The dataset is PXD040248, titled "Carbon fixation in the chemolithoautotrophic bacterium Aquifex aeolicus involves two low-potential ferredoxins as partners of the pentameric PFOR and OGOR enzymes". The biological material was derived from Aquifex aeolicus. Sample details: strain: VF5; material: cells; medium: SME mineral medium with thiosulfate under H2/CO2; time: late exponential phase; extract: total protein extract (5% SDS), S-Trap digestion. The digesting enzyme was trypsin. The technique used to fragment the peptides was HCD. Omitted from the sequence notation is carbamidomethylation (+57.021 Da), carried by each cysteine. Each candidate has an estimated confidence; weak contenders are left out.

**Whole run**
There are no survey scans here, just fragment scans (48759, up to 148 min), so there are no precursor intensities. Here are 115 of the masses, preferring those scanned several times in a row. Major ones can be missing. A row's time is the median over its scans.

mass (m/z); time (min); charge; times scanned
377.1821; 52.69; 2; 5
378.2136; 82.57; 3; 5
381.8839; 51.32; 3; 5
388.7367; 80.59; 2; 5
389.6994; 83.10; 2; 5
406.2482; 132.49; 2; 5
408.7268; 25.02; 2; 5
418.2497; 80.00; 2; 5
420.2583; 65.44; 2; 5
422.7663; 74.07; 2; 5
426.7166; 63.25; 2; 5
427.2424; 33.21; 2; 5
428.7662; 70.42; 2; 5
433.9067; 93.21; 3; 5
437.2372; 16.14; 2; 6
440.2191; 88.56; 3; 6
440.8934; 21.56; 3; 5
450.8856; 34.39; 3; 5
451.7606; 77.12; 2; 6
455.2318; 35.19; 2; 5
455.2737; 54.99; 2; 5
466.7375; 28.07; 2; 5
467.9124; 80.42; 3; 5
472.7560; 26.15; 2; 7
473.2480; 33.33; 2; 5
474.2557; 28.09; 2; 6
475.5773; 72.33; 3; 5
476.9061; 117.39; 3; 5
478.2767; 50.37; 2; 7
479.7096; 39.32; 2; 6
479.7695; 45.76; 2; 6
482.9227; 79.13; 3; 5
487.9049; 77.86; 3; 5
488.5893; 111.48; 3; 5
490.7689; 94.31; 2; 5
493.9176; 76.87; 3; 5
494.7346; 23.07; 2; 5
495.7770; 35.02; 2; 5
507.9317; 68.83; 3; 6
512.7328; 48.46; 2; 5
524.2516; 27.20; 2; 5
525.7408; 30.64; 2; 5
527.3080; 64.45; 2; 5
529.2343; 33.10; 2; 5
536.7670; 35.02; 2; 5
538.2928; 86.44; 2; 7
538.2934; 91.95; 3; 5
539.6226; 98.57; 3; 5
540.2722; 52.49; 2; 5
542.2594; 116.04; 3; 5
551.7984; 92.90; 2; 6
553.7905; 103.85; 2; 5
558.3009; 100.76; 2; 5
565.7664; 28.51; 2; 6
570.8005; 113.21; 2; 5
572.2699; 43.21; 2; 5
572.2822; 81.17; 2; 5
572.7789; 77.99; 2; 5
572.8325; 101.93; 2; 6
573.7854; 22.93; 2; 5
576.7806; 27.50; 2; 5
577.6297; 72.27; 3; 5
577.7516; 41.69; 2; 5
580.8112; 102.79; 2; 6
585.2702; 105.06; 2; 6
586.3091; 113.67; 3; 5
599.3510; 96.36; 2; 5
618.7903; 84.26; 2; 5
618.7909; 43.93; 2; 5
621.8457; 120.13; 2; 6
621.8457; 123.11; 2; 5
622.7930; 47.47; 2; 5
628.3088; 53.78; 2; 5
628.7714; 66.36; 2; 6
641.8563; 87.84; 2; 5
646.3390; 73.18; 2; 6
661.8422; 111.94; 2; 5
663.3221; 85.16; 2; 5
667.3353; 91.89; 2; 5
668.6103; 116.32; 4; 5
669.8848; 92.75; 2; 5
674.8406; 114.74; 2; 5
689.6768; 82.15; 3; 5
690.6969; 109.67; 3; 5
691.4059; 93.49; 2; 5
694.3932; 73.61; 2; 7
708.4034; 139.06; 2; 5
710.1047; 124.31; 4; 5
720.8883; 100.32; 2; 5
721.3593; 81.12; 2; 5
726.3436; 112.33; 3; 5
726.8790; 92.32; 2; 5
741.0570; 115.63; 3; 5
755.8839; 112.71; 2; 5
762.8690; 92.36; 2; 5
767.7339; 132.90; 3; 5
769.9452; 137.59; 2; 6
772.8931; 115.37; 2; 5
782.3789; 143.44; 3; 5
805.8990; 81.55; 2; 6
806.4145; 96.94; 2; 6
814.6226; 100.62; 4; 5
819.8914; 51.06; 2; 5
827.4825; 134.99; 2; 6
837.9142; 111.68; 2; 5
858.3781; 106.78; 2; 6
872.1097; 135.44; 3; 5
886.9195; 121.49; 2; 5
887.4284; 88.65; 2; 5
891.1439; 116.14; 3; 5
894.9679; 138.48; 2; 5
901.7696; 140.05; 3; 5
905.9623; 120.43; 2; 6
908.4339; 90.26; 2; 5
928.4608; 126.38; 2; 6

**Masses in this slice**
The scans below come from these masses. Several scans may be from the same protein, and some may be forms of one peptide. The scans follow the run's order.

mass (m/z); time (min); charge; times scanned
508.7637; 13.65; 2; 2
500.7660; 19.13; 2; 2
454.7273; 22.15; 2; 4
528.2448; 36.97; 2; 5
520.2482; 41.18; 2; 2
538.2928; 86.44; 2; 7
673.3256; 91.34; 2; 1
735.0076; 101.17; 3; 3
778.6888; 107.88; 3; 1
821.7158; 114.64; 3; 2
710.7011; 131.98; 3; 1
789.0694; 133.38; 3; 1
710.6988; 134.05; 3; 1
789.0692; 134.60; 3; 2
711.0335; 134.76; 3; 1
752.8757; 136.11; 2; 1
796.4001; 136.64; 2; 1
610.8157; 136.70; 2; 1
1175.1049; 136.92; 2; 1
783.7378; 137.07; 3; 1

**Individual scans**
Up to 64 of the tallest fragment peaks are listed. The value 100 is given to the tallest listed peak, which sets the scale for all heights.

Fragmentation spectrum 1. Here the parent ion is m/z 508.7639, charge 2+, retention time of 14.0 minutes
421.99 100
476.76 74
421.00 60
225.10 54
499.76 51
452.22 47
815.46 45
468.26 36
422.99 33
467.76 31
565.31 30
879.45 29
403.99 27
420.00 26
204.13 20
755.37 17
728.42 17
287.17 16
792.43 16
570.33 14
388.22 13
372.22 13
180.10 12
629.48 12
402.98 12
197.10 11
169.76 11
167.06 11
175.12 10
Sequence: HSQVITM(ox)GK, 0.99
Fragment matches: 204.13 y2; 792.43 y7; 879.45 y8; 225.10 b2; 452.22 b4; 565.31 b5; 388.22 y4-CH4SO; 728.42 y7-CH4SO; 815.46 y8-CH4SO; 197.10 a2; 476.76 precursor-CH4SO^2; 499.76 precursor-H2O^2

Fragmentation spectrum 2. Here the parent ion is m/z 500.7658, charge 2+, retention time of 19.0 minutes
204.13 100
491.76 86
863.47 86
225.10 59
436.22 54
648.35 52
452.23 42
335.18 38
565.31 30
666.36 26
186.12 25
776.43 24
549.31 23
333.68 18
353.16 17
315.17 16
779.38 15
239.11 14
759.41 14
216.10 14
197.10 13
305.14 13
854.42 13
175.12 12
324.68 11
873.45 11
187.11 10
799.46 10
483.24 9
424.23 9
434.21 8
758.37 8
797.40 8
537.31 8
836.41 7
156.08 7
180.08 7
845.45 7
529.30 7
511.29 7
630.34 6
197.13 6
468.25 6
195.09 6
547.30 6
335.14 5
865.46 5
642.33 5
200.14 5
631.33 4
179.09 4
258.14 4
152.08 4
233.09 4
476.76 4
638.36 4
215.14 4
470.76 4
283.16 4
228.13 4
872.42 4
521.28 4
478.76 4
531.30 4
Compared with scan 1, the neutral mass is about 16.00 Da lighter. Shared peaks include scan 1's b2, b4, b5 and y2. Shifted by that mass: scan 1's y7 to 776.43, y8 to 863.47.
Sequence: HSQVITMGK, 0.99
Fragment matches: 204.13 y2; 335.18 y3; 436.22 y4; 549.31 y5; 776.43 y7; 863.47 y8; 225.10 b2; 353.16 b3; 452.23 b4; 565.31 b5; 283.16 b5^2; 666.36 b6; 333.68 b6^2; 797.40 b7; 854.42 b8; 186.12 y2-H2O; 187.11 y2-NH3; 531.30 y5-H2O; 759.41 y7-NH3; 845.45 y8-H2O; 335.14 b3-H2O; 434.21 b4-H2O; 547.30 b5-H2O; 648.35 b6-H2O; 324.68 b6-H2O^2; 779.38 b7-H2O; 836.41 b8-H2O; 197.10 a2; 424.23 a4; 537.31 a5; 638.36 a6; 491.76 precursor-H2O^2; 197.13 internal IT-H2O; 200.14 internal QV-CO; 215.14 internal IT; 216.10 internal SQ; 228.13 internal QV; 233.09 internal TM; 315.17 internal SQV

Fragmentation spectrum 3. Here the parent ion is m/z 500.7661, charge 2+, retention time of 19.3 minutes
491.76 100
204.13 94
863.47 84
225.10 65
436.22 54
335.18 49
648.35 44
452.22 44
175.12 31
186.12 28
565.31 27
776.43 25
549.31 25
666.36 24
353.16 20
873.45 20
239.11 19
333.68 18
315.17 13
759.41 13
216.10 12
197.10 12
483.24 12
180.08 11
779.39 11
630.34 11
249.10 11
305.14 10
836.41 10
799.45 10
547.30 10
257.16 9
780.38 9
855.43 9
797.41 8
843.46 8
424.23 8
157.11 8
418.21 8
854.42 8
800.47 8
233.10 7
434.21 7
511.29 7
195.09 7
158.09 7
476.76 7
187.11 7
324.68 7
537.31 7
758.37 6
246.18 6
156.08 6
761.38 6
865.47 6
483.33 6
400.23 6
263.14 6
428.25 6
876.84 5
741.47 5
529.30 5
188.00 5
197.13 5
The same precursor as scan 2 and at about the same time. Recurring here: that scan's b6^2, b8, y2, y3, y4, y5, y7 and y8.
Sequence: HSQVITMGK, 0.99
Fragment matches: 204.13 y2; 335.18 y3; 436.22 y4; 549.31 y5; 776.43 y7; 863.47 y8; 225.10 b2; 353.16 b3; 452.22 b4; 565.31 b5; 666.36 b6; 333.68 b6^2; 854.42 b8; 186.12 y2-H2O; 187.11 y2-NH3; 418.21 y4-H2O; 759.41 y7-NH3; 434.21 b4-H2O; 547.30 b5-H2O; 648.35 b6-H2O; 324.68 b6-H2O^2; 779.39 b7-H2O; 836.41 b8-H2O; 197.10 a2; 424.23 a4; 537.31 a5; 491.76 precursor-H2O^2; 216.10 internal SQ; 233.10 internal TM; 315.17 internal SQV; 428.25 internal SQVI

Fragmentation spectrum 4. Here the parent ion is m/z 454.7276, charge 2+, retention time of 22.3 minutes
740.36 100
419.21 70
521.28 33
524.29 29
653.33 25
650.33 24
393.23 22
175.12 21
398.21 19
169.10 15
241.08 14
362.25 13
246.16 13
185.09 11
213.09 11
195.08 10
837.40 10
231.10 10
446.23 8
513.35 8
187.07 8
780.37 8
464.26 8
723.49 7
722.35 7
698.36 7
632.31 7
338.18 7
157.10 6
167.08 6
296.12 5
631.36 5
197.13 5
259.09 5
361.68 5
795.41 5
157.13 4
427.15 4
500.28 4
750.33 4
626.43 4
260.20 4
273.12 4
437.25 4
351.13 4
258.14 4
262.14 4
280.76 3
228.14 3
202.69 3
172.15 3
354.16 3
Sequence: APSESYVR, 0.99
Fragment matches: 175.12 y1; 437.25 y3; 524.29 y4; 653.33 y5; 740.36 y6; 837.40 y7; 419.21 y7^2; 169.10 b2; 722.35 y6-H2O; 361.68 y6-H2O^2; 228.14 a3; 157.10 internal PS-CO; 167.08 internal PS-H2O; 185.09 internal PS

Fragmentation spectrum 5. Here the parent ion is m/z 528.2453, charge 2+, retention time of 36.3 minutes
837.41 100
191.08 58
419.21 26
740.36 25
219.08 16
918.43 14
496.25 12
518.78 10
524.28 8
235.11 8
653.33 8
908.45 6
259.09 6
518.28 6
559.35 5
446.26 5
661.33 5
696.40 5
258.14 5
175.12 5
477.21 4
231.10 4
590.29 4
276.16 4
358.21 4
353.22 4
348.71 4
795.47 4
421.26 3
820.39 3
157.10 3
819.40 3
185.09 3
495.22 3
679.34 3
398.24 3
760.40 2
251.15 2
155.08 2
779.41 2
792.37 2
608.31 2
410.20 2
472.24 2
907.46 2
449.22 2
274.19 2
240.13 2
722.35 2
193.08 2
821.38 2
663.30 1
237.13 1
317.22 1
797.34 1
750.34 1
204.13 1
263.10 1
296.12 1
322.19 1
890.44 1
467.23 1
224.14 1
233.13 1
Compared with scan 4, the neutral mass is about 147.04 Da heavier. Shared peaks include that scan's y1, y4, y5, y6, y7 and y7^2.
Sequence: M(ox)APSESYVR, 0.99
Fragment matches: 175.12 y1; 274.19 y2; 524.28 y4; 653.33 y5; 740.36 y6; 837.41 y7; 419.21 y7^2; 908.45 y8; 219.08 b2; 722.35 y6-H2O; 819.40 y7-H2O; 820.39 y7-NH3; 410.20 y7-H2O^2; 890.44 y8-H2O; 155.08 b2-CH4SO; 191.08 a2; 496.25 precursor-CH4SO^2; 157.10 internal PS-CO; 185.09 internal PS; 663.30 internal PSESYV
Probably co-isolated: EEVHLAVEK, charge 2, m/z 527.28; its peaks: 259.09 b2; 276.16 y2; 446.26 y4; 495.22 b4; 559.35 y5; 608.31 b5; 679.34 b6; 696.40 y6; 795.47 y7; 907.46 b8

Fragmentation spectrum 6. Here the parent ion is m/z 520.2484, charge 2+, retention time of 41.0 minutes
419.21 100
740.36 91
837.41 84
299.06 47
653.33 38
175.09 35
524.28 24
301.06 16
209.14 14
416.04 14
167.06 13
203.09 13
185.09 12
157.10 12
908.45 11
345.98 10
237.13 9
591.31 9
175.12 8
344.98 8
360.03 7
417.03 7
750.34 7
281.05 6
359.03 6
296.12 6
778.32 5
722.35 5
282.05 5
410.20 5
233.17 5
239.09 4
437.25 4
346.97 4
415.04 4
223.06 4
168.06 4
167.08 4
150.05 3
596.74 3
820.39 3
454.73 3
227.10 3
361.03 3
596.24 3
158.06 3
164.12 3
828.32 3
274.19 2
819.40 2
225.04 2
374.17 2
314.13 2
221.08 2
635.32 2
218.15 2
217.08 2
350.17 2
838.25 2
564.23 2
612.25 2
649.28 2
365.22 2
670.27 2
Against scan 5, the neutral mass is about 15.99 Da lighter. Shared peaks include that scan's y1, y2, y4, y5, y6, y7, y7^2 and y8. Moved by the same mass: scan 5's b2 to 203.09.
Sequence: MAPSESYVR, 0.99
Fragment matches: 175.12 y1; 274.19 y2; 437.25 y3; 524.28 y4; 653.33 y5; 740.36 y6; 837.41 y7; 419.21 y7^2; 908.45 y8; 454.73 y8^2; 203.09 b2; 635.32 y5-H2O; 722.35 y6-H2O; 819.40 y7-H2O; 820.39 y7-NH3; 410.20 y7-H2O^2; 175.09 a2; 157.10 internal PS-CO; 167.08 internal PS-H2O; 185.09 internal PS; 217.08 internal SE; 296.12 internal PSE-H2O; 314.13 internal PSE; 564.23 internal PSESY

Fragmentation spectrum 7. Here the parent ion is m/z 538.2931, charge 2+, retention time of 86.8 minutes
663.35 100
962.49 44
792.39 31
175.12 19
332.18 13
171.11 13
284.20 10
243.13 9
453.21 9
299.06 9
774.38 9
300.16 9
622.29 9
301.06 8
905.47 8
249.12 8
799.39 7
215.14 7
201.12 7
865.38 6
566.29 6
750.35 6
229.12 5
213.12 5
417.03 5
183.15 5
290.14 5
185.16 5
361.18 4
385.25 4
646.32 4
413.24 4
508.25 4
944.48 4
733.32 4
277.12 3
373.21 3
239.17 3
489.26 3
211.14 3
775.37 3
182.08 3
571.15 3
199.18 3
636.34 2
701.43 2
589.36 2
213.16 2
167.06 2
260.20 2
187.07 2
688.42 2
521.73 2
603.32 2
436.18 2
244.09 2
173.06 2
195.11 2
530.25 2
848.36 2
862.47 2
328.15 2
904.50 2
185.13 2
Sequence: IGIEPIYDR, 0.99
Fragment matches: 175.12 y1; 290.14 y2; 453.21 y3; 566.29 y4; 663.35 y5; 332.18 y5^2; 792.39 y6; 905.47 y7; 962.49 y8; 171.11 b2; 284.20 b3; 413.24 b4; 436.18 y3-NH3; 646.32 y5-NH3; 774.38 y6-H2O; 775.37 y6-NH3; 944.48 y8-H2O; 385.25 a4; 183.15 internal PI-CO; 211.14 internal PI; 215.14 internal IE-CO; 243.13 internal IE; 300.16 internal GIE

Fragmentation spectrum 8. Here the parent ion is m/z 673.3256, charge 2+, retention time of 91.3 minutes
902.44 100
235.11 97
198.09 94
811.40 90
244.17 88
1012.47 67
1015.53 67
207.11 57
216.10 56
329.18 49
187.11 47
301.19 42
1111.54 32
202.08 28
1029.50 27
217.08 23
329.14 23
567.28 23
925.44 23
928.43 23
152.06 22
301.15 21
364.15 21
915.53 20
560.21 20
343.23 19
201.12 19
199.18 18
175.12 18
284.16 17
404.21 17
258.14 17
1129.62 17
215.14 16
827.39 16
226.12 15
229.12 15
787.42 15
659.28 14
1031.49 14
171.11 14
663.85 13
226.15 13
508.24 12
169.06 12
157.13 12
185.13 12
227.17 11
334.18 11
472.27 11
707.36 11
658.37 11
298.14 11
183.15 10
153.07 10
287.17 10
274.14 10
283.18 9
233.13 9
Sequence: YAVSNPFYGAEK, 0.99
Fragment matches: 404.21 y4; 567.28 y5; 811.40 y7; 925.44 y8; 1012.47 y9; 1111.54 y10; 235.11 b2; 334.18 b3; 258.14 y2-H2O; 329.18 y3-H2O; 207.11 a2; 301.15 internal VSN

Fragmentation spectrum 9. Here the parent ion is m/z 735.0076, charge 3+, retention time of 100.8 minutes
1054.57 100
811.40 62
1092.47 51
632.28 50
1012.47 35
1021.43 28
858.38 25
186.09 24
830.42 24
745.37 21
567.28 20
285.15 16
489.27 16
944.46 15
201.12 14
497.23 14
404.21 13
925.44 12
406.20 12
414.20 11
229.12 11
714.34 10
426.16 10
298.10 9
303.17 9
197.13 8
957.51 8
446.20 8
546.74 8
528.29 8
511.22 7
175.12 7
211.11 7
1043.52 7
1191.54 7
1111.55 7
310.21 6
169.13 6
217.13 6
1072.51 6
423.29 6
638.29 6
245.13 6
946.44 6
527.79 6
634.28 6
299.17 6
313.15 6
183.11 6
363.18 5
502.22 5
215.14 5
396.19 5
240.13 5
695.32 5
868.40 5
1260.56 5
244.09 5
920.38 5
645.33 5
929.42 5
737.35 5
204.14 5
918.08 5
Compared with scan 8, this peptide measures about 857.36 Da heavier. Recurring here: that scan's y4, y5, y7, y8, y9 and y10. Shifted by that mass: scan 8's b2 to 1092.47 (b11 here), b3 to 1191.54 (b12 here).
Sequence: ATAADHAGYYAVSNPFYGAEK, 0.99
Fragment matches: 404.21 y4; 567.28 y5; 714.34 y6; 811.40 y7; 406.20 y7^2; 925.44 y8; 1012.47 y9; 1111.55 y10; 638.29 b7; 695.32 b8; 858.38 b9; 1021.43 b10; 511.22 b10^2; 1092.47 b11; 546.74 b11^2; 1191.54 b12; 502.22 b10-H2O^2; 1260.56 b13-H2O; 446.20 internal SNPF

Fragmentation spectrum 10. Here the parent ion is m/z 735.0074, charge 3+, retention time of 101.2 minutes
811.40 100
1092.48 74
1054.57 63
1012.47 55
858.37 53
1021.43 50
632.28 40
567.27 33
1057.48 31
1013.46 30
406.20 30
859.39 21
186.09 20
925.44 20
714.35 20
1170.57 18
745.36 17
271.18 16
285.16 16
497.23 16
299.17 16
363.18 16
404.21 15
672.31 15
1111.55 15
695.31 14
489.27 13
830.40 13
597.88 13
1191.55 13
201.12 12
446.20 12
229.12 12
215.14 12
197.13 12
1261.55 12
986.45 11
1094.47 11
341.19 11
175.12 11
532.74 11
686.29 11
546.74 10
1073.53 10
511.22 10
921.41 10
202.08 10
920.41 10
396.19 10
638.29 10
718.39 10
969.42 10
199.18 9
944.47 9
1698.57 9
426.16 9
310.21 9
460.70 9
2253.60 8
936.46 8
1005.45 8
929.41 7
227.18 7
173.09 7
Same precursor as scan 9 and at about the same time. Shared peaks include that scan's y4, y5, y6, y7, y7^2, y8, y9 and y10.
Sequence: ATAADHAGYYAVSNPFYGAEK, 0.99
Fragment matches: 404.21 y4; 567.27 y5; 714.35 y6; 811.40 y7; 406.20 y7^2; 925.44 y8; 1012.47 y9; 1111.55 y10; 173.09 b2; 638.29 b7; 695.31 b8; 858.37 b9; 1021.43 b10; 511.22 b10^2; 1092.48 b11; 546.74 b11^2; 1191.55 b12; 1057.48 y20-H2O^2; 920.41 b18-NH3^2; 202.08 internal SN

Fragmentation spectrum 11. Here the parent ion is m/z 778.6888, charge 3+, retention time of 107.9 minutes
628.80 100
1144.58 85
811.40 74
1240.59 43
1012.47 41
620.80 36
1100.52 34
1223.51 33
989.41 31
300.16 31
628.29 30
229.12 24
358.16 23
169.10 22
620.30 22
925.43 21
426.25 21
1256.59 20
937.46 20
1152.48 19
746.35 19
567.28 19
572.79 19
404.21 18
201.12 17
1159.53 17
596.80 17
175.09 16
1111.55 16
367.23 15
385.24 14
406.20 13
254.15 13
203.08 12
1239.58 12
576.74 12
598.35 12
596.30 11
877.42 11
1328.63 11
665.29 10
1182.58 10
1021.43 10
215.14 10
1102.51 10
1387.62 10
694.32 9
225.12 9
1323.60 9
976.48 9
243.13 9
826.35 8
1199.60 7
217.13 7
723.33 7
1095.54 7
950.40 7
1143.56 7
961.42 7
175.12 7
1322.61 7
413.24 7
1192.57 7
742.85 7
Compared with scan 9, this peptide measures about 131.04 Da heavier. The peaks in common include that scan's y4, y5, y7, y7^2, y8, y9 and y10. Shifted by that mass, divided by the ion's charge: scan 9's b8 to 826.35 (b9 here), b9 to 989.41 (b10 here), b10 to 1152.48 (b11 here), b10^2 to 576.74 (b11^2 here), b11 to 1223.51 (b12 here).
Sequence: MATAADHAGYYAVSNPFYGAEK, 0.90
Fragment matches: 404.21 y4; 567.28 y5; 811.40 y7; 406.20 y7^2; 925.43 y8; 1012.47 y9; 1111.55 y10; 1182.58 y11; 203.08 b2; 826.35 b9; 989.41 b10; 1152.48 b11; 576.74 b11^2; 1223.51 b12; 1328.63 y12-NH3; 746.35 y13-NH3^2; 1021.43 b20-NH3^2; 175.09 a2; 961.42 a10; 665.29 internal PFYGAE

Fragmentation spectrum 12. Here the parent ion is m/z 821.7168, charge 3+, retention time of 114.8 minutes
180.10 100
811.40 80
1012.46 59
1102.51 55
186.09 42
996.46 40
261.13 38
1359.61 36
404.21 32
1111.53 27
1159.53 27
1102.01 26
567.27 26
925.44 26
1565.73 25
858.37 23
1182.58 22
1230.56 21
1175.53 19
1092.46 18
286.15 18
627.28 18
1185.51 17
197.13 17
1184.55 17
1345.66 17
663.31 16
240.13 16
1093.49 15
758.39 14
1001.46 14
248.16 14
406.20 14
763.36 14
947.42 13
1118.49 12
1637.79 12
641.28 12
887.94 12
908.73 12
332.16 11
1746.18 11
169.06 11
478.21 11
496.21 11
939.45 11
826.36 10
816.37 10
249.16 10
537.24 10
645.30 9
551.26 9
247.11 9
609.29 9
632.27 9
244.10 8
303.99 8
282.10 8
Against scan 11, this peptide measures about 129.08 Da heavier. Recurring here: that scan's y4, y7, y7^2, y8, y9, y10 and y11. Shifted by that mass, divided by the ion's charge: scan 11's b2 to 332.16 (b3 here), b10 to 1118.49 (b11 here), b11^2 to 641.28 (b12^2 here).
Sequence: IM(ox)ATAADHAGYYAVSNPFYGAEK, 0.99
Fragment matches: 404.21 y4; 811.40 y7; 406.20 y7^2; 925.44 y8; 1012.46 y9; 1111.53 y10; 1182.58 y11; 1345.66 y12; 1565.73 y14; 1102.01 y21^2; 1175.53 y22^2; 261.13 b2; 332.16 b3; 478.21 b10^2; 1118.49 b11; 641.28 b12^2; 1093.49 y21-NH3^2; 197.13 b2-CH4SO; 632.27 b12-H2O^2; 1102.51 y21^2 13C

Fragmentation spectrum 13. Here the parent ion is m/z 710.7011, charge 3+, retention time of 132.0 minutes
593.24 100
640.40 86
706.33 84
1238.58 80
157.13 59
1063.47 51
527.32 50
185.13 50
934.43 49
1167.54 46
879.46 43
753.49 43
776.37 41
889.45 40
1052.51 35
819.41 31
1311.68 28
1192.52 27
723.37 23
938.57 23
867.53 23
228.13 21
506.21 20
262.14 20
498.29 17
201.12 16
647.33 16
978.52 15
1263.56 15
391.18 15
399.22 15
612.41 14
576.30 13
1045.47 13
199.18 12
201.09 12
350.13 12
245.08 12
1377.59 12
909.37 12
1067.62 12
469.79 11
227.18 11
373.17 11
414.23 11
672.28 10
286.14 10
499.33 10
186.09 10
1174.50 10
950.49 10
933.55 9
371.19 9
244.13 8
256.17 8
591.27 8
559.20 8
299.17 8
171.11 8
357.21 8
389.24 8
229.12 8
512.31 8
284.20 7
Sequence: KN(deam)GLIIINAEEDLLSDEDK, 0.95
Fragment matches: 262.14 y2; 391.18 y3; 506.21 y4; 593.24 y5; 706.33 y6; 819.41 y7; 934.43 y8; 1063.47 y9; 1192.52 y10; 1263.56 y11; 1377.59 y12; 244.13 b2; 414.23 b4; 527.32 b5; 640.40 b6; 753.49 b7; 867.53 b8; 938.57 b9; 469.79 b9^2; 1067.62 b10; 1311.68 b12; 373.17 y3-H2O; 1045.47 y9-H2O; 1174.50 y10-H2O; 612.41 a6; 171.11 internal GL; 186.09 internal NA; 199.18 internal LI-CO; 201.09 internal AE; 201.12 internal LS; 227.18 internal LI; 228.13 internal IN; 229.12 internal DL; 245.08 internal ED; 284.20 internal GLI; 299.17 internal INA; 399.22 internal N(deam)GLI

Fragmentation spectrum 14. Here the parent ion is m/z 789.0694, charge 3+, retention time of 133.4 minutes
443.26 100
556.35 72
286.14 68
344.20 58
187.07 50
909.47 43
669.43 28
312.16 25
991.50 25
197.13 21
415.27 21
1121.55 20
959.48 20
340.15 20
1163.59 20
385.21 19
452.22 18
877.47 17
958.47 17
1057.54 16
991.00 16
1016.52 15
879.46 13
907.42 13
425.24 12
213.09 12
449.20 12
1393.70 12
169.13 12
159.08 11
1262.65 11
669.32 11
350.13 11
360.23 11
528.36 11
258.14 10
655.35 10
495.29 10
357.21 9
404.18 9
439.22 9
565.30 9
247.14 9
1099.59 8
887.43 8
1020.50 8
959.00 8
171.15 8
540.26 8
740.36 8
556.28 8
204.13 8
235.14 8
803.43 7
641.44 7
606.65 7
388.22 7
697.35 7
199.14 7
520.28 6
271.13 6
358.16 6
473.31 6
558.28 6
Sequence: GEVVYPDVIMVFHSQVITM(ox)GK, 0.99
Fragment matches: 204.13 y2; 452.22 y4; 565.30 y5; 879.46 y8; 1016.52 y9; 1163.59 y10; 1262.65 y11; 1393.70 y12; 697.35 y12^2; 803.43 y14^2; 909.47 y16^2; 991.00 y17^2; 187.07 b2; 286.14 b3; 385.21 b4; 388.22 y4-CH4SO; 1099.59 y10-CH4SO; 877.47 y16-CH4SO^2; 959.00 y17-CH4SO^2; 159.08 a2; 258.14 a3; 357.21 a4; 312.16 internal PDV; 425.24 internal PDVI; 443.26 internal VIMV; 556.28 internal PDVIM; 655.35 internal PDVIMV; 991.50 y17^2 13C

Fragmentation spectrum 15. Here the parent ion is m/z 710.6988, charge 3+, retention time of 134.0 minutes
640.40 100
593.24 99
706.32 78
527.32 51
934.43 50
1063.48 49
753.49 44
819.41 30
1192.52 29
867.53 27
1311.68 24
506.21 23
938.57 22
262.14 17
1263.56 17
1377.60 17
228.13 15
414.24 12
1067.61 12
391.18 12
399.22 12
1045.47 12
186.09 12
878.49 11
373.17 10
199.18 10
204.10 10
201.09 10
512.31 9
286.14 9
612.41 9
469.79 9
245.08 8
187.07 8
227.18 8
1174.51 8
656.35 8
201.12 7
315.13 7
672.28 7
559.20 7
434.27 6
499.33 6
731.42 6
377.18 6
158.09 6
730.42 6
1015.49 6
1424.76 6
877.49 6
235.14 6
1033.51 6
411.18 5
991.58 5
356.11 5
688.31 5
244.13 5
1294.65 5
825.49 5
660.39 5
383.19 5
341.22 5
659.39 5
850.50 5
Same precursor as scan 13, but 2 min later. Recurring here: scan 13's y5, y6, y7, y8, y9, y10, y11 and y12.
Sequence: KN(deam)GLIIINAEEDLLSDEDK, 0.98
Fragment matches: 262.14 y2; 391.18 y3; 506.21 y4; 593.24 y5; 706.32 y6; 819.41 y7; 934.43 y8; 1063.48 y9; 1192.52 y10; 1263.56 y11; 1377.60 y12; 244.13 b2; 414.24 b4; 527.32 b5; 640.40 b6; 753.49 b7; 867.53 b8; 434.27 b8^2; 938.57 b9; 469.79 b9^2; 1067.61 b10; 1311.68 b12; 656.35 b12^2; 1424.76 b13; 373.17 y3-H2O; 688.31 y6-H2O; 1045.47 y9-H2O; 1174.51 y10-H2O; 850.50 b8-NH3; 1294.65 b12-NH3; 499.33 a5; 612.41 a6; 158.09 internal NA-CO; 186.09 internal NA; 199.18 internal LI-CO; 201.09 internal AE; 201.12 internal LS; 227.18 internal LI; 228.13 internal IN; 245.08 internal ED; 286.14 internal N(deam)GL; 315.13 internal NAE; 341.22 internal IIN; 399.22 internal N(deam)GLI

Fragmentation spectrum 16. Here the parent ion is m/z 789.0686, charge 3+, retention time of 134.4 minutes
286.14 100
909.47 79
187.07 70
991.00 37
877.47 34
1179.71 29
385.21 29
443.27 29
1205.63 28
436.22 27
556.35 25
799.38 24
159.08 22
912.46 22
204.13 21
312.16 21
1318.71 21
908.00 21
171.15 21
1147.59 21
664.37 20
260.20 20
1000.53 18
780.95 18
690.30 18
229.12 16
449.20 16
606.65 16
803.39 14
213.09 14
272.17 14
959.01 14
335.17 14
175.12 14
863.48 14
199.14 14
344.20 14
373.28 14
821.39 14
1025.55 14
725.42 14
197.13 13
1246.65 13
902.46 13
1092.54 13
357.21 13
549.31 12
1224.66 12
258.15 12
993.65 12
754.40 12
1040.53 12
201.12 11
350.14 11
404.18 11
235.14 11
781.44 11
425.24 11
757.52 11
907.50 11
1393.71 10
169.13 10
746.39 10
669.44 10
The same precursor as scan 14. A modification may sit on another residue here, which would move the fragments between the two sites. The peaks in common include that scan's b2, b3, b4, y2, y12, y16^2 and y17^2.
Sequence: GEVVYPDVIM(ox)VFHSQVITMGK, 0.99
Fragment matches: 204.13 y2; 335.17 y3; 436.22 y4; 549.31 y5; 863.48 y8; 1000.53 y9; 1147.59 y10; 1246.65 y11; 1393.71 y12; 909.47 y16^2; 991.00 y17^2; 1040.53 y18^2; 187.07 b2; 286.14 b3; 385.21 b4; 877.47 y16-CH4SO^2; 959.01 y17-CH4SO^2; 159.08 a2; 258.15 a3; 357.21 a4; 171.15 internal VV-CO; 199.14 internal VV; 201.12 internal EV-CO; 213.09 internal PD; 229.12 internal EV; 312.16 internal PDV; 425.24 internal PDVI

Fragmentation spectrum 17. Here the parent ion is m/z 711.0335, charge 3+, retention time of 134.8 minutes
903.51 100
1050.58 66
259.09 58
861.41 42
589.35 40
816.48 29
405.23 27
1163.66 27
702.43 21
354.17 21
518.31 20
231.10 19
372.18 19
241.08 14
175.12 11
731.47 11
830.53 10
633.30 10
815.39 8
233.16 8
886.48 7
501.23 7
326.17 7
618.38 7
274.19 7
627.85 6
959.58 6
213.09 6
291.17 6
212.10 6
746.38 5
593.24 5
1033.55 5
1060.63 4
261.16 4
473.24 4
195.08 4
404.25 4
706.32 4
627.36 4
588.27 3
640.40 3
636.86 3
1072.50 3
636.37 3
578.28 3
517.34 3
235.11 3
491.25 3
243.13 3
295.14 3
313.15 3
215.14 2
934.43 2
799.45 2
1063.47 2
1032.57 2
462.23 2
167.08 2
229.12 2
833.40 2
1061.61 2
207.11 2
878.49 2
Sequence: KN(deam)GLIIINAEEDLLSDEDK picked at isotope +1, 0.35; other, 0.65
Fragment matches: 593.24 y5; 706.32 y6; 934.43 y8; 1063.47 y9; 640.40 b6; 1050.58 b10-NH3

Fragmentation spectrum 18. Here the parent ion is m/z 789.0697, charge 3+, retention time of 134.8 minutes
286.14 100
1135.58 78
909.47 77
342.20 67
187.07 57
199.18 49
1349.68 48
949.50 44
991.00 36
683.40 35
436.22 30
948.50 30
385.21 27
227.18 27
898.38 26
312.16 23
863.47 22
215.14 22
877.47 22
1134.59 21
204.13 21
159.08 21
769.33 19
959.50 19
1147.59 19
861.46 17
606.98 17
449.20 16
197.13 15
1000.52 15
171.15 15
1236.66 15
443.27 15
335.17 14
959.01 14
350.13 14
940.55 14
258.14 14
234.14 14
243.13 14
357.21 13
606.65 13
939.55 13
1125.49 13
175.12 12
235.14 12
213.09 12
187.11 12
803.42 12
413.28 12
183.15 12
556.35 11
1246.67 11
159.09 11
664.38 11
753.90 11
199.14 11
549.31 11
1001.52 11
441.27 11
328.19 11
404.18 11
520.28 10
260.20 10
The same precursor as scan 14. A modification may sit on another residue here, which would move the fragments between the two sites. The peaks in common include that scan's b2, b3, b4, y2, y16^2 and y17^2.
Sequence: GEVVYPDVIM(ox)VFHSQVITMGK, 0.99
Fragment matches: 204.13 y2; 335.17 y3; 436.22 y4; 549.31 y5; 863.47 y8; 1000.52 y9; 1147.59 y10; 1246.67 y11; 753.90 y13^2; 909.47 y16^2; 991.00 y17^2; 187.07 b2; 286.14 b3; 385.21 b4; 187.11 y2-NH3; 877.47 y16-CH4SO^2; 959.01 y17-CH4SO^2; 159.08 a2; 258.14 a3; 357.21 a4; 312.16 internal PDV; 328.19 internal EVV; 959.50 y17-CH4SO^2 13C

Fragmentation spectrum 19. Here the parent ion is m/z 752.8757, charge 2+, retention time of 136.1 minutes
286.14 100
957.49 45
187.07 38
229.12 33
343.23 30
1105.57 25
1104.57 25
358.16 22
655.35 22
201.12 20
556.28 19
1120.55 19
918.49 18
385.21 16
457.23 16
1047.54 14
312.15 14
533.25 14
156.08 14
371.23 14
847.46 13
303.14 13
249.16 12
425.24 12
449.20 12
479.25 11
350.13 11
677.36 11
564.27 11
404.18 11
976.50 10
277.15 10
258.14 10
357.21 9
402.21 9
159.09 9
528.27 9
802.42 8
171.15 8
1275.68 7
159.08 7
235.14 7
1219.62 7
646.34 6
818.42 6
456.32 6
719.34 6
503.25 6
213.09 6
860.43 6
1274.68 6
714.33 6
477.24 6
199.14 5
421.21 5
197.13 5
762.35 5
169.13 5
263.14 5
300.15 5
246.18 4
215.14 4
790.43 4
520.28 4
Against scan 16, the neutral mass is about 860.45 Da lighter. Shared peaks include scan 16's b2, b3 and b4. Moved by the same mass, divided by the ion's charge: that scan's y12 to 533.25 (y4 here), y16^2 to 479.25 (y8^2 here).
Sequence: GEVVYPDVIMVFH, 0.99
Fragment matches: 156.08 y1; 303.14 y2; 402.21 y3; 533.25 y4; 646.34 y5; 860.43 y7; 957.49 y8; 479.25 y8^2; 1120.55 y9; 1219.62 y10; 187.07 b2; 286.14 b3; 385.21 b4; 159.08 a2; 258.14 a3; 357.21 a4; 312.15 internal PDV; 425.24 internal PDVI; 556.28 internal PDVIM; 655.35 internal PDVIMV

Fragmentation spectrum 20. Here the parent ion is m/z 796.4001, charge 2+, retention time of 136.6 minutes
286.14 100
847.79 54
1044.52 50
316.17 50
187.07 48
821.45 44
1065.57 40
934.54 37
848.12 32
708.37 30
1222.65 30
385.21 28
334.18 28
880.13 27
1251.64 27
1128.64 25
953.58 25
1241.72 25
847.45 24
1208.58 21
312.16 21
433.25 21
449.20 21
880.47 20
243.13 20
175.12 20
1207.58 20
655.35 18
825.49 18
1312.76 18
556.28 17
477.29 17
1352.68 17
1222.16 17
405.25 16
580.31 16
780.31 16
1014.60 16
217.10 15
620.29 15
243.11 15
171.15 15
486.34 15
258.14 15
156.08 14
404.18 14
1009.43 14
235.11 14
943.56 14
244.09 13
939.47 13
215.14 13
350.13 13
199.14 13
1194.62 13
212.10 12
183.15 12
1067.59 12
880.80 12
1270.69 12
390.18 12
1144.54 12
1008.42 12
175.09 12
Compared with scan 19, this peptide measures about 87.05 Da heavier. Recurring here: scan 19's b2, b3 and b4. Shifted by that mass: scan 19's y8 to 1044.52 (y9 here), y9 to 1207.58 (y10 here).
Sequence: GEVVYPDVIMVFHS, 0.90
Fragment matches: 243.11 y2; 390.18 y3; 620.29 y5; 1044.52 y9; 1207.58 y10; 187.07 b2; 286.14 b3; 385.21 b4; 258.14 a3; 312.16 internal PDV; 556.28 internal PDVIM; 655.35 internal PDVIMV; 1208.58 y10 13C

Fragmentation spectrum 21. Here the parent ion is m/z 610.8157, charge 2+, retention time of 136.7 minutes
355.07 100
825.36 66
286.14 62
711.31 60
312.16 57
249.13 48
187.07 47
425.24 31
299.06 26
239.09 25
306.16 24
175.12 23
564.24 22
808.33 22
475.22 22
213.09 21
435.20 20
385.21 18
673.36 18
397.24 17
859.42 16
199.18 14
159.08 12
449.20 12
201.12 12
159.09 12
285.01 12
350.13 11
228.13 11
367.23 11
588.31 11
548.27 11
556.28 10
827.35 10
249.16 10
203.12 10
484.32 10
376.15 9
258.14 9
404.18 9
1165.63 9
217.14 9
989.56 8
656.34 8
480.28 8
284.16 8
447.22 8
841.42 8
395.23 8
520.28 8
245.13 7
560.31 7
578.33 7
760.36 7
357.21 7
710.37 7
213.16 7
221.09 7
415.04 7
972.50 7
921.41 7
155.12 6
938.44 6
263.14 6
Compared with scan 19, the neutral mass is about 284.12 Da lighter. The peaks in common include that scan's b2, b3 and b4. Moved by the same mass: that scan's y4 to 249.13 (y2 here), y8 to 673.36 (y6 here).
Sequence: GEVVYPDVIMV, 0.99
Fragment matches: 249.13 y2; 673.36 y6; 187.07 b2; 286.14 b3; 385.21 b4; 548.27 b5; 760.36 b7; 859.42 b8; 972.50 b9; 159.08 a2; 258.14 a3; 357.21 a4; 520.28 a5; 312.16 internal PDV; 376.15 internal YPD; 425.24 internal PDVI; 475.22 internal VYPD; 556.28 internal PDVIM

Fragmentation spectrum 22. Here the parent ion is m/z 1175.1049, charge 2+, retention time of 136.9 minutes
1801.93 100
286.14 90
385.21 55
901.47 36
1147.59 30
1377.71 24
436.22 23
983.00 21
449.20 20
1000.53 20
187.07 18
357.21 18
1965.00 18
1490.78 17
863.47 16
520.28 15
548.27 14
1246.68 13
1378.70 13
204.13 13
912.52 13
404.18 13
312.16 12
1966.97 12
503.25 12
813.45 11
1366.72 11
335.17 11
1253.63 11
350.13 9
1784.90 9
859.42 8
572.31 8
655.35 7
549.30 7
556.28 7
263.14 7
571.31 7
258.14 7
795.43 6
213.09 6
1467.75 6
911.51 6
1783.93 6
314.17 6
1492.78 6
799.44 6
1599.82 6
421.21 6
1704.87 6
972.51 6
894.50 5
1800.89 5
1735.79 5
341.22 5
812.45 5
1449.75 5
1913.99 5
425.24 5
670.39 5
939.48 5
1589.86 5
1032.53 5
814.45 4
Relative to scan 16, the neutral mass is about 15.99 Da lighter. Recurring here: scan 16's y2, y3, y4, y5, y8, y9, y10 and y11. Shifted by that mass, divided by the ion's charge: scan 16's y12 to 1377.71, y16^2 to 901.47, y17^2 to 983.00, y18^2 to 1032.53.
Sequence: GEVVYPDVIMVFHSQVITMGK, 0.99
Fragment matches: 204.13 y2; 335.17 y3; 436.22 y4; 549.30 y5; 863.47 y8; 1000.53 y9; 1147.59 y10; 1246.68 y11; 1377.71 y12; 1490.78 y13; 1589.86 y14; 795.43 y14^2; 1704.87 y15; 1801.93 y16; 901.47 y16^2; 1965.00 y17; 983.00 y17^2; 1032.53 y18^2; 187.07 b2; 286.14 b3; 385.21 b4; 548.27 b5; 859.42 b8; 972.51 b9; 1800.89 b16; 1913.99 b17; 1783.93 y16-H2O; 1784.90 y16-NH3; 258.14 a3; 357.21 a4; 520.28 a5; 213.09 internal PD; 263.14 internal VY; 312.16 internal PDV; 341.22 internal QVI; 425.24 internal PDVI; 556.28 internal PDVIM; 655.35 internal PDVIMV

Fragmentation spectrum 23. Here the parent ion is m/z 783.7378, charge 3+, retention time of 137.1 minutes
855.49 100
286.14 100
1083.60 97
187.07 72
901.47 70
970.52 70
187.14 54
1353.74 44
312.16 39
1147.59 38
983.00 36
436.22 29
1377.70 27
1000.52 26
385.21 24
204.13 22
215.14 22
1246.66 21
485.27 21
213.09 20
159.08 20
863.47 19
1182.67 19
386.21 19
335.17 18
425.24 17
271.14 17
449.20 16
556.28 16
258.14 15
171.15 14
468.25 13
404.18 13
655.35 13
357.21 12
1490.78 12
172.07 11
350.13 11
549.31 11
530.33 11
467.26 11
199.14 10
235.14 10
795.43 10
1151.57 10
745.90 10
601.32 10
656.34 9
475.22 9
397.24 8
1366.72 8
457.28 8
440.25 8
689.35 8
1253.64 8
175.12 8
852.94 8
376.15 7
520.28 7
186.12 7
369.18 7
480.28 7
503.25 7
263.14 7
Same neutral mass as scan 22, in a different charge state and at about the same time. Recurring here: that scan's y9, y10, y11, y12, y13, y14^2, y16^2 and y17^2.
Sequence: GEVVYPDVIMVFHSQVITMGK, 0.99
Fragment matches: 204.13 y2; 335.17 y3; 436.22 y4; 549.31 y5; 863.47 y8; 1000.52 y9; 1147.59 y10; 1246.66 y11; 1377.70 y12; 689.35 y12^2; 1490.78 y13; 745.90 y13^2; 795.43 y14^2; 852.94 y15^2; 901.47 y16^2; 983.00 y17^2; 187.07 b2; 286.14 b3; 385.21 b4; 186.12 y2-H2O; 159.08 a2; 258.14 a3; 357.21 a4; 171.15 internal VV-CO; 199.14 internal VV; 213.09 internal PD; 235.14 internal VY-CO; 263.14 internal VY; 312.16 internal PDV; 376.15 internal YPD; 425.24 internal PDVI; 475.22 internal VYPD; 556.28 internal PDVIM; 655.35 internal PDVIMV
Probably co-isolated: TIGNVIDPLDIIER, charge 2, m/z 784.44; its peaks: 175.12 y1; 215.14 b2; 386.21 b4; 485.27 b5; 530.33 y4; 855.49 y7; 970.52 y8; 1083.60 y9; 1182.67 y10; 1353.74 y12

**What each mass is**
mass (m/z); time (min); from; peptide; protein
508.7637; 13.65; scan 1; HSQVITM(ox)GK; forG1
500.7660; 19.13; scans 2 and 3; HSQVITMGK; forG1
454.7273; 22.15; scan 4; APSESYVR; forG1
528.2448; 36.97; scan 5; M(ox)APSESYVR; forG1
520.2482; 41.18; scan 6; MAPSESYVR; forG1
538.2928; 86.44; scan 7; IGIEPIYDR; forG1
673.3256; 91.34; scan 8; YAVSNPFYGAEK; forG1
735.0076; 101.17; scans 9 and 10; ATAADHAGYYAVSNPFYGAEK; forG1
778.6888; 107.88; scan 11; MATAADHAGYYAVSNPFYGAEK; forG1
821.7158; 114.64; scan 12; IM(ox)ATAADHAGYYAVSNPFYGAEK; forG1
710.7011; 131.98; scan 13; KN(deam)GLIIINAEEDLLSDEDK; forG1
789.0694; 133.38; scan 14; GEVVYPDVIMVFHSQVITM(ox)GK; forG1
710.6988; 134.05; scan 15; KN(deam)GLIIINAEEDLLSDEDK; forG1
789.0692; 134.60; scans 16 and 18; GEVVYPDVIM(ox)VFHSQVITMGK; forG1
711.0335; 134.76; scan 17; KN(deam)GLIIINAEEDLLSDEDK picked at isotope +1 (only a guess); forG1, if the peptide is right
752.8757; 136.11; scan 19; GEVVYPDVIMVFH; forG1
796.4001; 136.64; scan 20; GEVVYPDVIMVFHS; forG1
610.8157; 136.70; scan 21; GEVVYPDVIMV; forG1
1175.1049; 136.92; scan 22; GEVVYPDVIMVFHSQVITMGK; forG1
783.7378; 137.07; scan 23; GEVVYPDVIMVFHSQVITMGK; forG1

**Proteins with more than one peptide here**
- Scans 1, 2, 3, 4, 5, 6, 7, 8, 9, 10, 11, 12, 13, 14, 15, 16, 18, 19, 20, 21, 22 and 23: 13 peptides of Ferredoxin oxidoreductase gamma subunit (forG1, O67256). These scans cover residues 27-49, 51-89 and 101-119 of its 241 residues. Scan 17 may belong here too.